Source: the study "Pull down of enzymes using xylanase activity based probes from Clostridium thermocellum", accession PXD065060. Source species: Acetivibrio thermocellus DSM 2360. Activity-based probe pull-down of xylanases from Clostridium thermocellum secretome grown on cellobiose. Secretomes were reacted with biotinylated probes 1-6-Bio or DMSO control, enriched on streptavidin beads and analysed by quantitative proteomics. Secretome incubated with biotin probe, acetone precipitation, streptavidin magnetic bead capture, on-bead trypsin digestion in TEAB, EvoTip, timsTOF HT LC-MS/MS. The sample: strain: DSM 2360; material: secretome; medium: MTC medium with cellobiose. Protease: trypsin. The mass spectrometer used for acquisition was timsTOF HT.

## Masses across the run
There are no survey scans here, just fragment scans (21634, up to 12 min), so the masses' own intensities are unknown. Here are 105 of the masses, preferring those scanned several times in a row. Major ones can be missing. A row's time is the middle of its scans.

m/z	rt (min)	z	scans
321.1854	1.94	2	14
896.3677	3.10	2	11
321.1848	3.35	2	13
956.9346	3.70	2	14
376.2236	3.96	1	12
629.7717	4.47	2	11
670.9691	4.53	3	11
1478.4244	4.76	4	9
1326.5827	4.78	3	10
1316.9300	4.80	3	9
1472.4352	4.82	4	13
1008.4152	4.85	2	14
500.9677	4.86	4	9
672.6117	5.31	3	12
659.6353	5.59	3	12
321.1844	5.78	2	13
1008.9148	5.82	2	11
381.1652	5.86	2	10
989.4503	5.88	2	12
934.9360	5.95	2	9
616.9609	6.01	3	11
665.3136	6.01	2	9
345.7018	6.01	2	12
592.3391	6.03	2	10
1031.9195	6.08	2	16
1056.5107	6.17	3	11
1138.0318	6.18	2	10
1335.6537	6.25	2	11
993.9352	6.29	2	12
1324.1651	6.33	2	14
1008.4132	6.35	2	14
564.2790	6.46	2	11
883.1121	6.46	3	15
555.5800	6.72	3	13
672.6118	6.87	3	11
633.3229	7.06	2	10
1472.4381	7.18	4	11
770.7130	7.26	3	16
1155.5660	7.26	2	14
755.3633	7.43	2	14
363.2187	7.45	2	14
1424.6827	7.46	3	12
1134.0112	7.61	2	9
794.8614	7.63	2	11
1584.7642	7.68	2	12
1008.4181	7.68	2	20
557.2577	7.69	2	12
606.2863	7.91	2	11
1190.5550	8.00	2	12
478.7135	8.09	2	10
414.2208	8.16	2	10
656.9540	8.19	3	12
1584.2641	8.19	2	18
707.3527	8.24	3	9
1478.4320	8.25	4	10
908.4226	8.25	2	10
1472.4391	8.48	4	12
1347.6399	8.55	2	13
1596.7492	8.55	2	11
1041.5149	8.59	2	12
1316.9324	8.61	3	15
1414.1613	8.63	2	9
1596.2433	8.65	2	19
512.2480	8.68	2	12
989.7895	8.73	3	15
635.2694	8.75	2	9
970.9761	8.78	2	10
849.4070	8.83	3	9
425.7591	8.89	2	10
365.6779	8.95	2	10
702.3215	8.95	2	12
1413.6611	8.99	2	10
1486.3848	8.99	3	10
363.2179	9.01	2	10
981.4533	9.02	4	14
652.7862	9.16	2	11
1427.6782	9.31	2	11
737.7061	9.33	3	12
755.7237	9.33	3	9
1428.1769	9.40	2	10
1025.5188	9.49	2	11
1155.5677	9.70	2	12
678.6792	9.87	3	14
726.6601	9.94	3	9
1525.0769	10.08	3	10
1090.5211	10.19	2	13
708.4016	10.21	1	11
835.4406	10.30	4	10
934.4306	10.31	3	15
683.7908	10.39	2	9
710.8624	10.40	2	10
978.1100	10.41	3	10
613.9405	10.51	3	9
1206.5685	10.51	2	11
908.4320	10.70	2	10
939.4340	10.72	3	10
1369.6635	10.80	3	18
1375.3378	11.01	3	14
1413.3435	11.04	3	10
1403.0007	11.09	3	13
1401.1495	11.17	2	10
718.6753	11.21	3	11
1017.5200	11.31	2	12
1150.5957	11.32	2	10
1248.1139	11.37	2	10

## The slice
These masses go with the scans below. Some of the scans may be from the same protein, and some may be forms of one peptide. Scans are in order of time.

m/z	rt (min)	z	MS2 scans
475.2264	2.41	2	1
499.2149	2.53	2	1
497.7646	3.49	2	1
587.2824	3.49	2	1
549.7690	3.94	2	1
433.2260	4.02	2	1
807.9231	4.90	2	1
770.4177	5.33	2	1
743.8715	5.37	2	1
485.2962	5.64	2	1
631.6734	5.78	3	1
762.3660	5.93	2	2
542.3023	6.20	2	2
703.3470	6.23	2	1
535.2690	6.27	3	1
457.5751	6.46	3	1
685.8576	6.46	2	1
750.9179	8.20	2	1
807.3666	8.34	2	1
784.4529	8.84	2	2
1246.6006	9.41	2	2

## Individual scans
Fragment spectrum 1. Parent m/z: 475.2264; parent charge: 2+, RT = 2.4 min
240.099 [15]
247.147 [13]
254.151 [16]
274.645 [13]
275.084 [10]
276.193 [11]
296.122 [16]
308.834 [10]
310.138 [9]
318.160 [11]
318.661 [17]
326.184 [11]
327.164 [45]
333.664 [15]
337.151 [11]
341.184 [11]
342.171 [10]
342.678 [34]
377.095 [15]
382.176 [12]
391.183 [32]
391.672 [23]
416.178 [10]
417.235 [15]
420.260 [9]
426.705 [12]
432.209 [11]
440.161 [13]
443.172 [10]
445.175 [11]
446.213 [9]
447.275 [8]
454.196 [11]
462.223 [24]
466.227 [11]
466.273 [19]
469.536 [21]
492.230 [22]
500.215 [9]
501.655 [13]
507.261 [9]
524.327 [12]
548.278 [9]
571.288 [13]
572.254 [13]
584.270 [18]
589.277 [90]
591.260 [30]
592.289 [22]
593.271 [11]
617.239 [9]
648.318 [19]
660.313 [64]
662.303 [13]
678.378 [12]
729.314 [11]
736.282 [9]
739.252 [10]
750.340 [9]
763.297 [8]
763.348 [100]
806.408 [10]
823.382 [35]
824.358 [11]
First choice: SVTAEAEDK
Probability correct: 0.99
Protein: Ig domain protein (Cthe_2348, A3DHX1)
Matched peaks:
ion	m/z
y3+	391.183
y4+	462.223
y5+	591.260
y6+	662.303
y7+	763.348
y7++	382.176
b4-H2O+	341.184
precursor-H2O++	466.227

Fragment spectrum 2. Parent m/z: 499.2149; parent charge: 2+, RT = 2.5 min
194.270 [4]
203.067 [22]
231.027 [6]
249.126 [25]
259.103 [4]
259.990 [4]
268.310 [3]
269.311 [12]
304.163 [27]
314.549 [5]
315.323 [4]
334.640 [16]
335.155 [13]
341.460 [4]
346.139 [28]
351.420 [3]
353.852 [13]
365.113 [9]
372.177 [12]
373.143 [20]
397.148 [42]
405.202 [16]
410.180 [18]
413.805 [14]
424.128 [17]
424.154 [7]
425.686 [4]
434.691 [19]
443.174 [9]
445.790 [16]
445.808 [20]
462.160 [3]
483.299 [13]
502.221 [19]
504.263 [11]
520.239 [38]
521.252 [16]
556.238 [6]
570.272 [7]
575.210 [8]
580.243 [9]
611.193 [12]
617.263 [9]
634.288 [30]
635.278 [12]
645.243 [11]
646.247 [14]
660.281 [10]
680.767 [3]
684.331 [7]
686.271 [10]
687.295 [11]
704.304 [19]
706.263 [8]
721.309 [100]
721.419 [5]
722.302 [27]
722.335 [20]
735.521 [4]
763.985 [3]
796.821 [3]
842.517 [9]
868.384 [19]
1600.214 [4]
First choice: EFSNDTER
Probability correct: 0.99
Protein: Phosphoglycerate kinase (pgk, A3DBQ0)
Matched peaks:
ion	m/z
y2+	304.163
y3+	405.202
y4+	520.239
y5+	634.288
y6+	721.309
y7+	868.384
y7++	434.691
y4-H2O+	502.221
y5-NH3+	617.263
y7-H2O++	425.686
b2-H2O+	259.103
b3-H2O+	346.139
b5-H2O+	575.210
a2+	249.126

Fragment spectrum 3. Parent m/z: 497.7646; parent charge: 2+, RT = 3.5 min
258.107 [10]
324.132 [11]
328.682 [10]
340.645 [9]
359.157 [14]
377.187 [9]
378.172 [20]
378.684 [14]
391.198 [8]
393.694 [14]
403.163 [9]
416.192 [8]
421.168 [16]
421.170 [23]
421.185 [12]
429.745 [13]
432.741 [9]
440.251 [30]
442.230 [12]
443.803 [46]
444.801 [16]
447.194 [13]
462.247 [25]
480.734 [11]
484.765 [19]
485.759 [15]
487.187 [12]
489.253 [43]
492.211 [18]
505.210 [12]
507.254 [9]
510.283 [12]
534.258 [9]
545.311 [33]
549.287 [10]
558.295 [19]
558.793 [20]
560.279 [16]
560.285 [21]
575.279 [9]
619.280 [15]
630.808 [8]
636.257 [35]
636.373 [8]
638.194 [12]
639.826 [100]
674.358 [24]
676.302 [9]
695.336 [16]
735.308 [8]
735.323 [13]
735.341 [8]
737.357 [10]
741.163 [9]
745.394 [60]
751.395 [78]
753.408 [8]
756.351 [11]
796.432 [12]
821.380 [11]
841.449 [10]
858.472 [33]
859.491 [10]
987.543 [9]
First choice: DKDNYVIK
Probability correct: 0.98
Protein: Ig domain protein (Cthe_2348, A3DHX1)
Matched peaks:
ion	m/z
y5+	636.373
y6+	751.395
y7++	440.251
b3+	359.157
b5+	636.257
b6+	735.323
b7-NH3++	416.192
precursor-NH3++	489.253
Likely also present: SQYEQLAEQNRK (3+, m/z 498.58): y4+ 545.311, y5+ 674.358, y6+ 745.394, y7+ 858.472

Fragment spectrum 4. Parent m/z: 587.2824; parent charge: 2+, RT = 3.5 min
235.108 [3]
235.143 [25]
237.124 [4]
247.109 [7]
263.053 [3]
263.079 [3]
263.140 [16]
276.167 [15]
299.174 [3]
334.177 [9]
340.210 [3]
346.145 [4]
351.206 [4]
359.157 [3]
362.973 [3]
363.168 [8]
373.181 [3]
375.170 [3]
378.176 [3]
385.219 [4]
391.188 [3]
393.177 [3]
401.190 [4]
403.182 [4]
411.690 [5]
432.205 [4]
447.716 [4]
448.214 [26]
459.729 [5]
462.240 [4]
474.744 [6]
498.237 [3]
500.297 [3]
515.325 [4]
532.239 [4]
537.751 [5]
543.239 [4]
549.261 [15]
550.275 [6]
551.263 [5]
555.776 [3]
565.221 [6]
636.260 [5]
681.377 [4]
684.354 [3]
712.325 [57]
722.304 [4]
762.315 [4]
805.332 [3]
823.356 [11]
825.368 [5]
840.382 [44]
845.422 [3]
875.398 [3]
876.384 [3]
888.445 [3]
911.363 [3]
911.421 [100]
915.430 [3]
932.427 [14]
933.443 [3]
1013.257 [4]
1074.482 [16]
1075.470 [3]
First choice: VYAQYTGDTR
Probability correct: 0.99
Protein: Endoglucanase A (celA, A3DC29)
Matched peaks:
ion	m/z
y2+	276.167
y3+	391.188
y4+	448.214
y5+	549.261
y6+	712.325
y7+	840.382
y8+	911.421
y9+	1074.482
y9++	537.751
b2+	263.140
b3+	334.177
b4+	462.240
y3-H2O+	373.181
y5-NH3+	532.239
y7-NH3+	823.356
y7-H2O++	411.690
a2+	235.143
int. YA	235.108
int. YAQ	363.168
int. QYT	393.177

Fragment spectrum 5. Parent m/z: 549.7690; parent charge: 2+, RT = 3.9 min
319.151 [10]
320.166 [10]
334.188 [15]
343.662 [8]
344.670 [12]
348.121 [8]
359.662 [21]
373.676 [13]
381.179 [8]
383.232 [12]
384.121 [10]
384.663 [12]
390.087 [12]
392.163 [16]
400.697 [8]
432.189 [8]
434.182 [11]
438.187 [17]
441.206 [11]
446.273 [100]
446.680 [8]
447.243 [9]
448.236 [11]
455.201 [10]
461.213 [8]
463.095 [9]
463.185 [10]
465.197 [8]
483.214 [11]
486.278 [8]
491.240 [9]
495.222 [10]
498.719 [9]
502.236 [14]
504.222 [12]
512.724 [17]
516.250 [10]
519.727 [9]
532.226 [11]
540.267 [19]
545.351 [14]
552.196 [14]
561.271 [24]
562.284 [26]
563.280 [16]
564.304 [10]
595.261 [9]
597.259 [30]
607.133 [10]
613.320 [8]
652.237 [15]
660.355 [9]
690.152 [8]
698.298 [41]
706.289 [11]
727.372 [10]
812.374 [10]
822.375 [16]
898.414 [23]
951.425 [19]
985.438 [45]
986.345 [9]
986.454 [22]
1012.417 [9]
First choice: ISSITYDDGK
Probability correct: 0.99
Protein: Ig domain protein (Cthe_2348, A3DHX1)
Matched peaks:
ion	m/z
y4+	434.182
y5+	597.259
y6+	698.298
y8+	898.414
y9+	985.438
y8-NH3++	441.206
b4-H2O+	383.232

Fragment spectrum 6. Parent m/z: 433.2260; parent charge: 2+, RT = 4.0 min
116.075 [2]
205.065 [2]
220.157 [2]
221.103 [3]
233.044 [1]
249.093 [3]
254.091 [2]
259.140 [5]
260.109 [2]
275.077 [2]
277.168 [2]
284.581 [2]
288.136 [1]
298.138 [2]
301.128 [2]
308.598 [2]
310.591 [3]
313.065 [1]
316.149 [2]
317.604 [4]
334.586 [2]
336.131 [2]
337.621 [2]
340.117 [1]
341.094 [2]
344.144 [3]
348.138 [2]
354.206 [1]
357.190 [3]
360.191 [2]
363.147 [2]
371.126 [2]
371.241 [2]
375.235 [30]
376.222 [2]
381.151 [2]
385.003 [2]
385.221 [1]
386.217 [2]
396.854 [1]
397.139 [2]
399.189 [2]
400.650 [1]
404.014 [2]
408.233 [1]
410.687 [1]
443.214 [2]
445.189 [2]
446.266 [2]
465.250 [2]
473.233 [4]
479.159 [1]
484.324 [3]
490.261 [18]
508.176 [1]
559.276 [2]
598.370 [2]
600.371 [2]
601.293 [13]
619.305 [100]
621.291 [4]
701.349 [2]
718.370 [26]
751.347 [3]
First choice: FVEDVTR
Probability correct: 0.95
Protein: Pyrophosphate--fructose 6-phosphate 1-phosphotransferase (pfp, A3DCA6)
Matched peaks:
ion	m/z
y3+	375.235
y4+	490.261
y5+	619.305
y6+	718.370
y2-NH3+	259.140
y4-NH3+	473.233
y5-H2O+	601.293
y6-NH3+	701.349
int. DVT-H2O	298.138
int. DVT	316.149
int. VED	344.144
int. VEDV	443.214
int. EDVT	445.189

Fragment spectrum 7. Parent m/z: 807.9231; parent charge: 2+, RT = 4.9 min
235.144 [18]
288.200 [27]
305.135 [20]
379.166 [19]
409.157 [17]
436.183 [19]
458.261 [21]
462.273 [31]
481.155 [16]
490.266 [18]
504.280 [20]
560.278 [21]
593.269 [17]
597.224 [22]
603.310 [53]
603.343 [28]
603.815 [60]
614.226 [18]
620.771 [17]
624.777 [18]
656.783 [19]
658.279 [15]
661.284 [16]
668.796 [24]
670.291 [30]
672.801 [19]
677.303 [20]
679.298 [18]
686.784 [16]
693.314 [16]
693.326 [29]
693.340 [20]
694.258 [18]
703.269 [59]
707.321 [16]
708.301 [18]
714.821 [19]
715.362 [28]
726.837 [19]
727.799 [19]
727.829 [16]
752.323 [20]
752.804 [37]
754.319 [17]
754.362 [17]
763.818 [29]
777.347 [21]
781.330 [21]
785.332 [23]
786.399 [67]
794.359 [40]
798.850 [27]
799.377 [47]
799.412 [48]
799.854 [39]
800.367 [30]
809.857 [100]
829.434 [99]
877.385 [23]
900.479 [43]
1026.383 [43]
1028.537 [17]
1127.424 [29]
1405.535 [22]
First choice: KLSEEQAPEVSEIR
Probability correct: 0.99
Protein: Ig domain protein (Cthe_2348, A3DHX1)
Matched peaks:
ion	m/z
y2+	288.200
y4+	504.280
y5+	603.343
y7+	829.434
y8+	900.479
y9+	1028.537
b4+	458.261
b6+	715.362
b7+	786.399
precursor-NH3++	799.412

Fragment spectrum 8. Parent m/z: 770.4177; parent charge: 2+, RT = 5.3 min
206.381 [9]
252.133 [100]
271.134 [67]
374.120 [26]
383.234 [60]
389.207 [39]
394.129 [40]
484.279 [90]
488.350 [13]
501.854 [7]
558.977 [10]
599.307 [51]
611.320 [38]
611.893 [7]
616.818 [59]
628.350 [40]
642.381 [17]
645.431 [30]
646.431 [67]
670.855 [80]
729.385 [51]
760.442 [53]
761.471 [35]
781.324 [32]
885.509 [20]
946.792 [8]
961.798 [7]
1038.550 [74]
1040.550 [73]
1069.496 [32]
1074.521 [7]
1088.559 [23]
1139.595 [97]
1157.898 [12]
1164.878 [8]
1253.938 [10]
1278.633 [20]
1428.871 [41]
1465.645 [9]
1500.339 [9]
First choice: ISSITYDDGKTIVK
Probability correct: 0.90
Protein: Ig domain protein (Cthe_2348, A3DHX1)
Matched peaks:
ion	m/z
y6+	645.431
y7+	760.442
y9+	1038.550
y10+	1139.595
b4-H2O+	383.234
b5-H2O+	484.279

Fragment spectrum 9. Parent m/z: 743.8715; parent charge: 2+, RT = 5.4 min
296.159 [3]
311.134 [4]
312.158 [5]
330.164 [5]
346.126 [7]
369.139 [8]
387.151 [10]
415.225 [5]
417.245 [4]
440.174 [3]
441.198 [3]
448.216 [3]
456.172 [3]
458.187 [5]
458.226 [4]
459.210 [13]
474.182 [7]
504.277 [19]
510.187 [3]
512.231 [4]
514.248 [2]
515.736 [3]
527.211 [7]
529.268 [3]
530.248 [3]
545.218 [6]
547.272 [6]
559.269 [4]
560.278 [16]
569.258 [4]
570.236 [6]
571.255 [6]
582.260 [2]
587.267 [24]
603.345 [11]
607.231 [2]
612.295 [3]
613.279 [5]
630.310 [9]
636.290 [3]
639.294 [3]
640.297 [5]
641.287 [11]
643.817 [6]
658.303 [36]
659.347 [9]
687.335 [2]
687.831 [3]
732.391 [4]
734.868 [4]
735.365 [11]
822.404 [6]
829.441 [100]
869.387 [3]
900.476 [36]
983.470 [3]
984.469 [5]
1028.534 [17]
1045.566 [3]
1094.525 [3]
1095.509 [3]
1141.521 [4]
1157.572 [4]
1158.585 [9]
Relative to scan 7, this peptide measures about 128.10 Da lighter. Recurring here: that scan's y4+, y5+, y7+, y8+ and y9+. Shifted by that mass: that scan's b4+ to 330.164 (b3+ here), b6+ to 587.267 (b5+ here), b7+ to 658.303 (b6+ here).
First choice: LSEEQAPEVSEIR
Probability correct: 0.99
Protein: Ig domain protein (Cthe_2348, A3DHX1)
Matched peaks:
ion	m/z
y3+	417.245
y4+	504.277
y5+	603.345
y6+	732.391
y7+	829.441
y7++	415.225
y8+	900.476
y9+	1028.534
y10+	1157.572
y11++	643.817
y12++	687.335
b3+	330.164
b4+	459.210
b5+	587.267
b6+	658.303
b9+	983.470
b3-H2O+	312.158
b4-H2O+	441.198
b5-H2O+	569.258
b5-NH3+	570.236
b6-H2O+	640.297
a5+	559.269
a6+	630.310
precursor-H2O++	734.868
precursor-NH3++	735.365
int. SEE	346.126
int. EEQ-H2O	369.139
int. EEQ	387.151
int. EEQA	458.187
int. SEEQ	474.182
y12++ isotope	687.831

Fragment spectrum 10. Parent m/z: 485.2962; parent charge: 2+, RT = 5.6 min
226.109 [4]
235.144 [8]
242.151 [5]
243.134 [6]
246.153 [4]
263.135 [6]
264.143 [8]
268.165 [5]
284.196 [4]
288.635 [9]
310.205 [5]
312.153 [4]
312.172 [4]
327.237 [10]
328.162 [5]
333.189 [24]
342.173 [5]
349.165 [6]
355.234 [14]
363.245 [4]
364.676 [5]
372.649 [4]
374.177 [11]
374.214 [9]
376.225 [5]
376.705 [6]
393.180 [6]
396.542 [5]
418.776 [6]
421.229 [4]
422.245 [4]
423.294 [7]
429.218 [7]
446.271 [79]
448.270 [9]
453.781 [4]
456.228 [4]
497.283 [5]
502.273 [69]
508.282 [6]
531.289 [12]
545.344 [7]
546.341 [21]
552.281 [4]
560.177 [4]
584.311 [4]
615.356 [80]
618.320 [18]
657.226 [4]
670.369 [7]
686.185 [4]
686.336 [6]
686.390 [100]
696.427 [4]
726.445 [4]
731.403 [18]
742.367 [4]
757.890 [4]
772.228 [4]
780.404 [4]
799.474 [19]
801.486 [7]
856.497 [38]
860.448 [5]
First choice: LGIAIQQAR
Probability correct: 0.99
Protein: NADH dehydrogenase (Quinone) (Cthe_0341, A3DCA0)
Matched peaks:
ion	m/z
y2+	246.153
y3+	374.214
y4+	502.273
y5+	615.356
y6+	686.390
y7+	799.474
y8+	856.497
b3+	284.196
b4+	355.234
a4+	327.237
int. IQ	242.151
int. QQA	328.162

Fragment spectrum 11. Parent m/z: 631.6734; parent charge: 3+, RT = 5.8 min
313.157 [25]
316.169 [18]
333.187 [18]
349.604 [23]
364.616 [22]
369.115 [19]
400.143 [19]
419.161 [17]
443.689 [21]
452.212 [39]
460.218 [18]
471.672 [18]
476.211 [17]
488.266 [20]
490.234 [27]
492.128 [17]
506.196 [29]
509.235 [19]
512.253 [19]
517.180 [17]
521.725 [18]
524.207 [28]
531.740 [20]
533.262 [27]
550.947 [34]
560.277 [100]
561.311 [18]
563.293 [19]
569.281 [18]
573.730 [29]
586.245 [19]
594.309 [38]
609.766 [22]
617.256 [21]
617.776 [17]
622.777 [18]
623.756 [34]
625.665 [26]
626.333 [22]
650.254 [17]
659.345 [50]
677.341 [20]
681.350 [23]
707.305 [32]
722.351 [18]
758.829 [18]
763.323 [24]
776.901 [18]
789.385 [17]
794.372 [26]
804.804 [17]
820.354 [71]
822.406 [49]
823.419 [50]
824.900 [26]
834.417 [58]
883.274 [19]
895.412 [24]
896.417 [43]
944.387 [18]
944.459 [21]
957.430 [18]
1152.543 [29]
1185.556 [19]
First choice: ILDKATVEKTDFEVER
Probability correct: 0.90
Protein: Ig domain protein (Cthe_2348, A3DHX1)
Matched peaks:
ion	m/z
y6+	794.372
y7+	895.412
y8++	512.253
y9+	1152.543
y14-H2O++	824.900
precursor-H2O+++	625.665

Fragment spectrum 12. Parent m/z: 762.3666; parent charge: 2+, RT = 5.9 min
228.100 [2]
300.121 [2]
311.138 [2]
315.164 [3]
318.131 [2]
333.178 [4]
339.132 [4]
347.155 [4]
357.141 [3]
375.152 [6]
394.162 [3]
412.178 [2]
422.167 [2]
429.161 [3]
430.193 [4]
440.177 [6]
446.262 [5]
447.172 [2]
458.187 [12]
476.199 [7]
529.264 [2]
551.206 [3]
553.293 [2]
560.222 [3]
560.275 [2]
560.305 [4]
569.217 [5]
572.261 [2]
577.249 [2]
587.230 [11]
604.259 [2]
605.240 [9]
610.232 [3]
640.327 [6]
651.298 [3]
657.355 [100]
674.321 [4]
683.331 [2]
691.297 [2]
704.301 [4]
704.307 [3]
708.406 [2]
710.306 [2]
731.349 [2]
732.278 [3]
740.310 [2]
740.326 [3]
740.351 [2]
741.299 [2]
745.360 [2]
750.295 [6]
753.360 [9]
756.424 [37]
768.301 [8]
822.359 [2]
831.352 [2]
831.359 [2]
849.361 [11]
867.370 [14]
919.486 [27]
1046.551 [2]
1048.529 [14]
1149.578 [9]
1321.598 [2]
First choice: GTSETEYVPNLEGK
Probability correct: 0.99
Protein: Ig domain protein (Cthe_2348, A3DHX1)
Matched peaks:
ion	m/z
y3+	333.178
y4+	446.262
y5+	560.305
y6+	657.355
y7+	756.424
y8+	919.486
y9+	1048.529
y10+	1149.578
y12++	683.331
b4+	375.152
b5+	476.199
b6+	605.240
b7+	768.301
b8+	867.370
y3-H2O+	315.164
y6-NH3+	640.327
y12-H2O++	674.321
b3-H2O+	228.100
b4-H2O+	357.141
b5-H2O+	458.187
b6-H2O+	587.230
b7-H2O+	750.295
b8-H2O+	849.361
a4+	347.155
a6+	577.249
a7+	740.310
precursor-H2O++	753.360
int. TSE-H2O	300.121
int. TSE	318.131
int. TEY	394.162
int. SETE	447.172

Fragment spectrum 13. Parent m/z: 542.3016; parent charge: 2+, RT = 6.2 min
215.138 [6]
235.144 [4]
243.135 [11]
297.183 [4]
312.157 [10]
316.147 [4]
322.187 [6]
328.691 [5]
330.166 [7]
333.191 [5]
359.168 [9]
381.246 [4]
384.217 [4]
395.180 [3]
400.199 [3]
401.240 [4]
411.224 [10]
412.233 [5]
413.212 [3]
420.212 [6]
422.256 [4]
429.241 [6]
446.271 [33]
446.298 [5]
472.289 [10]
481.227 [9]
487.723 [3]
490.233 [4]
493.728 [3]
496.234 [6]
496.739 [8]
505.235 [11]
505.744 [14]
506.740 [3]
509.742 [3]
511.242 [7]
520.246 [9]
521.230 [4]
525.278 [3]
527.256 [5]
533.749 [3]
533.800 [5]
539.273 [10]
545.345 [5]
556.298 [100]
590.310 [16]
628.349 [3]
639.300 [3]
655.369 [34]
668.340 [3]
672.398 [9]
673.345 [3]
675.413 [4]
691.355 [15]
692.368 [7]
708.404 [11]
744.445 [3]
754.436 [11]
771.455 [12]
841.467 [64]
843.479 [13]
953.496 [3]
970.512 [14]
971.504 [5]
First choice: LESVVPHFR
Probability correct: 0.99
Protein: Beta-xylanase (Cthe_2590, A3DIL1)
Matched peaks:
ion	m/z
y2+	322.187
y4+	556.298
y5+	655.369
y6+	754.436
y7+	841.467
y8+	970.512
b2+	243.135
b3+	330.166
y4-NH3+	539.273
y7-H2O++	412.233
b3-H2O+	312.157
b4-H2O+	411.224
a2+	215.138

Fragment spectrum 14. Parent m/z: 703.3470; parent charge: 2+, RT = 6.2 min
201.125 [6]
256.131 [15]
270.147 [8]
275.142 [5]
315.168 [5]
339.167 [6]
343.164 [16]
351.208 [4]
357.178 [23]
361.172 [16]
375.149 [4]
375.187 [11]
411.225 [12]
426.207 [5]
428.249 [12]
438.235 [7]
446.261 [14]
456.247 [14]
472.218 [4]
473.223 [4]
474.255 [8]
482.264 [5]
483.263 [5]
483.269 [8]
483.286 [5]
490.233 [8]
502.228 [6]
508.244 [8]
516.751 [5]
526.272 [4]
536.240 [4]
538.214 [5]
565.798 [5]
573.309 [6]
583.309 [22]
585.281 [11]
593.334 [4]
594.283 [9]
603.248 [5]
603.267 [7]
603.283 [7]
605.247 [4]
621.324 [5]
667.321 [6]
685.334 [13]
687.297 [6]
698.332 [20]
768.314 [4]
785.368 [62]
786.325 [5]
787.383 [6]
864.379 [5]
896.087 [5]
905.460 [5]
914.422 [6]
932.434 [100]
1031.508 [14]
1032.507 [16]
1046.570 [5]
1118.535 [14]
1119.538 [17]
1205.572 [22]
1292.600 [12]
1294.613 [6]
First choice: ISSSVFSDTAYTK
Probability correct: 0.99
Protein: Uncharacterized protein (Cthe_2806, A3DJ76)
Matched peaks:
ion	m/z
y3+	411.225
y4+	482.264
y5+	583.309
y6+	698.332
y7+	785.368
y8+	932.434
y9+	1031.508
y10+	1118.535
y11+	1205.572
y11++	603.283
y12+	1292.600
b2+	201.125
b4+	375.187
b5+	474.255
b6+	621.324
y8-H2O+	914.422
y11-H2O++	594.283
b3-H2O+	270.147
b4-H2O+	357.178
b5-H2O+	456.247
a5+	446.261
int. SSSV	361.172
int. SDTA	375.149
y9+ isotope	1032.507
y10+ isotope	1119.538

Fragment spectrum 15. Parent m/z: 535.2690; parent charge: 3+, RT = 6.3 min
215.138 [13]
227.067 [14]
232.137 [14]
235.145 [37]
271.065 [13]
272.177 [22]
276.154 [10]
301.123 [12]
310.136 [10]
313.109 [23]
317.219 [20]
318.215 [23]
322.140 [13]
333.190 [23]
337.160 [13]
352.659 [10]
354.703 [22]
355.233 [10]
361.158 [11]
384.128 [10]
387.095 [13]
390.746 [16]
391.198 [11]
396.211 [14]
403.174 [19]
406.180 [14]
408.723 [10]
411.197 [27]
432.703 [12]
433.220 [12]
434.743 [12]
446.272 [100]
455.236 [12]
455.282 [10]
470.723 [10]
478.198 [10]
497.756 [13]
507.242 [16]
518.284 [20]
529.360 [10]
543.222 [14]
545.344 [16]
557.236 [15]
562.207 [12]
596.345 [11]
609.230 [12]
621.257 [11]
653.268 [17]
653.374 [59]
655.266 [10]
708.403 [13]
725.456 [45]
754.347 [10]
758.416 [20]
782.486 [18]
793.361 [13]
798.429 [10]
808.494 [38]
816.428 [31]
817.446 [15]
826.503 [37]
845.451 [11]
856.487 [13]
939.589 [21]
First choice: QDC(cam)ITAVYGAAHGIK
Probability correct: 0.90
Protein: Pyrophosphate--fructose 6-phosphate 1-phosphotransferase (pfp, A3DCA6)
Matched peaks:
ion	m/z
y3+	317.219
y6+	596.345
y7+	653.374
y8+	816.428
y8++	408.723
b2-NH3+	227.067
b3-NH3+	387.095

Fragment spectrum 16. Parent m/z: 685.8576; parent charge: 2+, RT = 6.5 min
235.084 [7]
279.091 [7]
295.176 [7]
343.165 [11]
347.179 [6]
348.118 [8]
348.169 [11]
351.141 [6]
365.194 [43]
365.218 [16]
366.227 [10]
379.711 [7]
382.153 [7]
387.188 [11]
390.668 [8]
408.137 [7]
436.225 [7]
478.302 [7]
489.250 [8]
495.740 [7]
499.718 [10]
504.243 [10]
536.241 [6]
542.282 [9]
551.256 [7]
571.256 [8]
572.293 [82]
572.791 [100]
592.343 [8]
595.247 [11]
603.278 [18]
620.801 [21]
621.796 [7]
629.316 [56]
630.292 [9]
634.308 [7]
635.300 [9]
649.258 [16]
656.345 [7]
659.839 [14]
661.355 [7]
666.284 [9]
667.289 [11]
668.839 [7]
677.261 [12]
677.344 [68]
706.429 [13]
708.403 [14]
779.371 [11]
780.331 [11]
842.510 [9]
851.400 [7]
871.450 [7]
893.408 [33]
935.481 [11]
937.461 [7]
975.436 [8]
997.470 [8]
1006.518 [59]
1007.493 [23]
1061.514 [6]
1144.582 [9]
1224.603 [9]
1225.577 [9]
First choice: INHADDLNIAFK
Probability correct: 0.99
Protein: Carbohydrate binding family 25 (Cthe_3163, A3DK79)
Matched peaks:
ion	m/z
y3+	365.218
y4+	478.302
y5+	592.343
y8+	935.481
y9+	1006.518
y10++	572.293
y11++	629.316
b3+	365.194
b4+	436.225
b5+	551.256
b6+	666.284
b7+	779.371
b8+	893.408
b11+	1224.603
y11-NH3++	620.801
b3-H2O+	347.179
b3-NH3+	348.169
b6-NH3+	649.258
precursor-NH3++	677.344
y10++ isotope	572.791

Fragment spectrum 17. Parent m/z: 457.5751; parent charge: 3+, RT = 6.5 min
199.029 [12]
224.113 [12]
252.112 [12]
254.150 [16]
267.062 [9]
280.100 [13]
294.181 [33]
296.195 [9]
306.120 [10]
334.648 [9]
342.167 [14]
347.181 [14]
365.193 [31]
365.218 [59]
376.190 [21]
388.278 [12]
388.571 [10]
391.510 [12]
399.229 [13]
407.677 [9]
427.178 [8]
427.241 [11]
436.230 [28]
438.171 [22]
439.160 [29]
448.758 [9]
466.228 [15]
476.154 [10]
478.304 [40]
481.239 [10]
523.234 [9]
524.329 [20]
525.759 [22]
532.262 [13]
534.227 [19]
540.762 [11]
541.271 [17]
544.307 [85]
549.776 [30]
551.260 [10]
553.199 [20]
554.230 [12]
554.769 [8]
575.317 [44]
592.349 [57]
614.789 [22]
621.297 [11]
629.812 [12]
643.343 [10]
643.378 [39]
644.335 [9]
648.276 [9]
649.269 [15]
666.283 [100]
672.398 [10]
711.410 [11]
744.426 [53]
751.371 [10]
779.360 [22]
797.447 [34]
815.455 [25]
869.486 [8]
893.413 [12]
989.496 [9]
The same neutral mass as scan 16, at another charge and at about the same time. Shared peaks include that scan's b4+, b5+, b6+, b7+, b8+, y3+, y4+ and y5+.
First choice: INHADDLNIAFK
Probability correct: 0.99
Protein: Carbohydrate binding family 25 (Cthe_3163, A3DK79)
Matched peaks:
ion	m/z
y2+	294.181
y3+	365.218
y4+	478.304
y5+	592.349
b3+	365.193
b4+	436.230
b5+	551.260
b6+	666.283
b7+	779.360
b8+	893.413
y5-NH3+	575.317
y9-NH3+	989.496
b3-H2O+	347.181
b5-NH3+	534.227
b6-H2O+	648.276
a7+	751.371
int. NHAD	438.171
int. HADD	439.160

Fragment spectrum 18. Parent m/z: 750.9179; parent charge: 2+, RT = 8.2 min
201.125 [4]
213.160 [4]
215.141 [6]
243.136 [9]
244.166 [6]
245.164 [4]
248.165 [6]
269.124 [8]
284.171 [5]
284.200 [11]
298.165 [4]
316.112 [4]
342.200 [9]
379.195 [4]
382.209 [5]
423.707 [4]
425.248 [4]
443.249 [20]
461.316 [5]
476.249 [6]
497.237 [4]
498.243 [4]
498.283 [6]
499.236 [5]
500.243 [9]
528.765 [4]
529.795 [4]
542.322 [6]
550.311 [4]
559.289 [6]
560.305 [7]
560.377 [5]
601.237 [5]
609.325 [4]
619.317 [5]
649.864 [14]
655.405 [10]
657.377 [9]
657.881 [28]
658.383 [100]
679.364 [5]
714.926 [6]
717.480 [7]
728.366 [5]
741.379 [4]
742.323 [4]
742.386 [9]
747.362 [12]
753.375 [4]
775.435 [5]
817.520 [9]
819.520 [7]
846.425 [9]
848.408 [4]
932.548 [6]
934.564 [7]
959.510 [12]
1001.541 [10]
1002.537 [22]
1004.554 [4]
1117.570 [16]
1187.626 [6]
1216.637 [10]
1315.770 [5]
First choice: TVIEVLVENGNVSK
Probability correct: 0.90
Protein: Ig domain protein (Cthe_2348, A3DHX1)
Matched peaks:
ion	m/z
y7+	747.362
y8+	846.425
y9+	959.510
y10++	529.795
y11+	1187.626
b2+	201.125
b4+	443.249
b5+	542.322
b6+	655.405
b4-H2O+	425.248

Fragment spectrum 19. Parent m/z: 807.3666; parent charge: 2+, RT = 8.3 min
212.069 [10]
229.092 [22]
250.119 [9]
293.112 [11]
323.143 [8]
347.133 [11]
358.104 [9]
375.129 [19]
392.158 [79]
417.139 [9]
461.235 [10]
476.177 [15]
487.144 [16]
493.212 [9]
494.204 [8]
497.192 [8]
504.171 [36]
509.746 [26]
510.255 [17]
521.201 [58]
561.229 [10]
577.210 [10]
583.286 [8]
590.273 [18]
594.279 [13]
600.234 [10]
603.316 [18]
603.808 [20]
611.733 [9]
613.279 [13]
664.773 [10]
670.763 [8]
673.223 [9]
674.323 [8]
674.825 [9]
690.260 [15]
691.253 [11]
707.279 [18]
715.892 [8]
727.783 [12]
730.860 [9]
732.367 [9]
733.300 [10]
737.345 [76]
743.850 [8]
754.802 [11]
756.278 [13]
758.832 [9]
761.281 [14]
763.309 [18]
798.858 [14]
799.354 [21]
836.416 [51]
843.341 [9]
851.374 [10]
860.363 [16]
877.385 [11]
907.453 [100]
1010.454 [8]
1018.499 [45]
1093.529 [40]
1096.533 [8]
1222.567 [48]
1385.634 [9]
First choice: NNYEWAVFENEAK
Probability correct: 0.99
Protein: Beta-xylanase (Cthe_2590, A3DIL1)
Matched peaks:
ion	m/z
y4+	461.235
y5+	590.273
y6+	737.345
y7+	836.416
y8+	907.453
y9+	1093.529
y10+	1222.567
y11+	1385.634
b2+	229.092
b3+	392.158
b4+	521.201
b5+	707.279
b7+	877.385
b2-NH3+	212.069
b3-NH3+	375.129
b4-NH3+	504.171
b5-NH3+	690.260
b6-NH3+	761.281
b7-NH3+	860.363
precursor-NH3++	798.858
int. YE	293.112
precursor-NH3++ isotope	799.354

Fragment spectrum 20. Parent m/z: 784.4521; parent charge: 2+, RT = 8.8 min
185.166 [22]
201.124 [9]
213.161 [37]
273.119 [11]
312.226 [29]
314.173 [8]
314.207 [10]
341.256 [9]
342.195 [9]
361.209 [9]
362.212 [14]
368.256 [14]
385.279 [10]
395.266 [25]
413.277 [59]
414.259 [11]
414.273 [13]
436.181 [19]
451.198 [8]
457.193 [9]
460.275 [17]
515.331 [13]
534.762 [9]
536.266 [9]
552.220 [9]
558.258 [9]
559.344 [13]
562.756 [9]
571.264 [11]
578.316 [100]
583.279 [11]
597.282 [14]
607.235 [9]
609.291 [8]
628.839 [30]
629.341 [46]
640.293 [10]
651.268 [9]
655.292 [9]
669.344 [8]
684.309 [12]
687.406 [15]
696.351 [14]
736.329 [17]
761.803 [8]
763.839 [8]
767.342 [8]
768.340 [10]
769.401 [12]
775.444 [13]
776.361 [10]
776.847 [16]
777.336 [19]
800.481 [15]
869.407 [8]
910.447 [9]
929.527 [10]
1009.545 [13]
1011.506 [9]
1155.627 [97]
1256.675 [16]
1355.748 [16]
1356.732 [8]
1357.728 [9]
First choice: VIVTPEELQVVDVK
Probability correct: 0.99
Protein: Ig domain protein (Cthe_2348, A3DHX1)
Matched peaks:
ion	m/z
y3+	361.209
y4+	460.275
y5+	559.344
y6+	687.406
y7+	800.481
y8+	929.527
y10+	1155.627
y10++	578.316
y11+	1256.675
y11++	628.839
y12+	1355.748
b2+	213.161
b3+	312.226
b4+	413.277
b9+	1009.545
b4-H2O+	395.266
a2+	185.166
a4+	385.279
precursor-H2O++	775.444
int. VT	201.124
int. VVD	314.173
int. IVT	314.207
int. TPEE	457.193
int. PEELQV	696.351

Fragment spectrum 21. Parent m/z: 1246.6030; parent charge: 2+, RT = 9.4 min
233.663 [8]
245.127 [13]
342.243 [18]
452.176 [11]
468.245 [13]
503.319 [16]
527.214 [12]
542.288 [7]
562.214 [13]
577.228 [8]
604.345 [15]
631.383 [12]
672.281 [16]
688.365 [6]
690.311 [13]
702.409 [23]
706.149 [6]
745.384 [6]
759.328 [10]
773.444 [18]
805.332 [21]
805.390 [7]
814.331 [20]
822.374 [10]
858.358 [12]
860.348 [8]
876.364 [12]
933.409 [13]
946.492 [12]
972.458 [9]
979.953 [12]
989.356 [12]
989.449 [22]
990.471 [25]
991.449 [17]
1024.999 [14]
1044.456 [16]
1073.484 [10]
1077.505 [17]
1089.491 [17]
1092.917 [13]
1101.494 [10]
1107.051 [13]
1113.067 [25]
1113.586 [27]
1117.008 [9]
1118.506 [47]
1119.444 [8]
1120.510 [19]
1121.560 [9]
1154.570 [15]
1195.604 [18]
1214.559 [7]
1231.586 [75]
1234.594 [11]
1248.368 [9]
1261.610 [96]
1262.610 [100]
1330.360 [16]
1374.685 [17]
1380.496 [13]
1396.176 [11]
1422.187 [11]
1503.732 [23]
First choice: LFGQEDDALEIPM(ox)DEAAQTLAAK
Probability correct: 0.90
Protein: Ig domain protein (Cthe_2348, A3DHX1)
Matched peaks:
ion	m/z
y5+	503.319
y6+	631.383
y7+	702.409
y8+	773.444
y12+	1261.610
y13+	1374.685
y14+	1503.732
b6+	690.311
b7+	805.332
b8+	876.364
b9+	989.449
b10+	1118.506
b11+	1231.586
b8-H2O+	858.358
b10-NH3+	1101.494
b11-NH3+	1214.559
y12+ isotope	1262.610

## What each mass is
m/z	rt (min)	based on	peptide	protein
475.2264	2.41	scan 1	SVTAEAEDK	Ig domain protein (A3DHX1)
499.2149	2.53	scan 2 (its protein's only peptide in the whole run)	EFSNDTER	pgk (rests on one peptide)
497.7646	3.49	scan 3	DKDNYVIK	Ig domain protein (A3DHX1)
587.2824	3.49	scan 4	VYAQYTGDTR	celA
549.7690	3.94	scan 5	ISSITYDDGK	Ig domain protein (A3DHX1)
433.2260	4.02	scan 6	FVEDVTR	pfp
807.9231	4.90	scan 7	KLSEEQAPEVSEIR	Ig domain protein (A3DHX1)
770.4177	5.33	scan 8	ISSITYDDGKTIVK	Ig domain protein (A3DHX1)
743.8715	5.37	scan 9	LSEEQAPEVSEIR	Ig domain protein (A3DHX1)
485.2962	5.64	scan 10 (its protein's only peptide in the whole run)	LGIAIQQAR	NADH dehydrogenase (Quinone) (A3DCA0) (rests on one peptide)
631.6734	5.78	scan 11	ILDKATVEKTDFEVER	Ig domain protein (A3DHX1)
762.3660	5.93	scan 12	GTSETEYVPNLEGK	Ig domain protein (A3DHX1)
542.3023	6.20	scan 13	LESVVPHFR	Beta-xylanase (A3DIL1)
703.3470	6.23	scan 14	ISSSVFSDTAYTK	Uncharacterized protein (A3DJ76)
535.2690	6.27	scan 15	QDC(cam)ITAVYGAAHGIK	pfp
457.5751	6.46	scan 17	INHADDLNIAFK	Carbohydrate binding family 25 (A3DK79)
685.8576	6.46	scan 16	INHADDLNIAFK	Carbohydrate binding family 25 (A3DK79)
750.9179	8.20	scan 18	TVIEVLVENGNVSK	Ig domain protein (A3DHX1)
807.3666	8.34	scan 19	NNYEWAVFENEAK	Beta-xylanase (A3DIL1)
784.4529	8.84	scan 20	VIVTPEELQVVDVK	Ig domain protein (A3DHX1)
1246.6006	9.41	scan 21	LFGQEDDALEIPM(ox)DEAAQTLAAK	Ig domain protein (A3DHX1)

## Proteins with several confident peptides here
- Scans 1, 3, 5, 7, 8, 9, 11, 12, 18, 20 and 21: 11 peptides of Ig domain protein (Cthe_2348, A3DHX1). These scans cover residues 46-59, 72-94, 203-216, 302-315, 617-625, 641-648, 812-825, 839-854 and 864-877 of its 1036 residues.
- Scans 6 and 15: 2 peptides of Pyrophosphate--fructose 6-phosphate 1-phosphotransferase (pfp, A3DCA6). These scans cover residues 34-48 and 225-231 of its 415 residues.
- Scans 13 and 19: 2 peptides of Beta-xylanase (Cthe_2590, A3DIL1). These scans cover residues 247-259 and 322-330 of its 639 residues.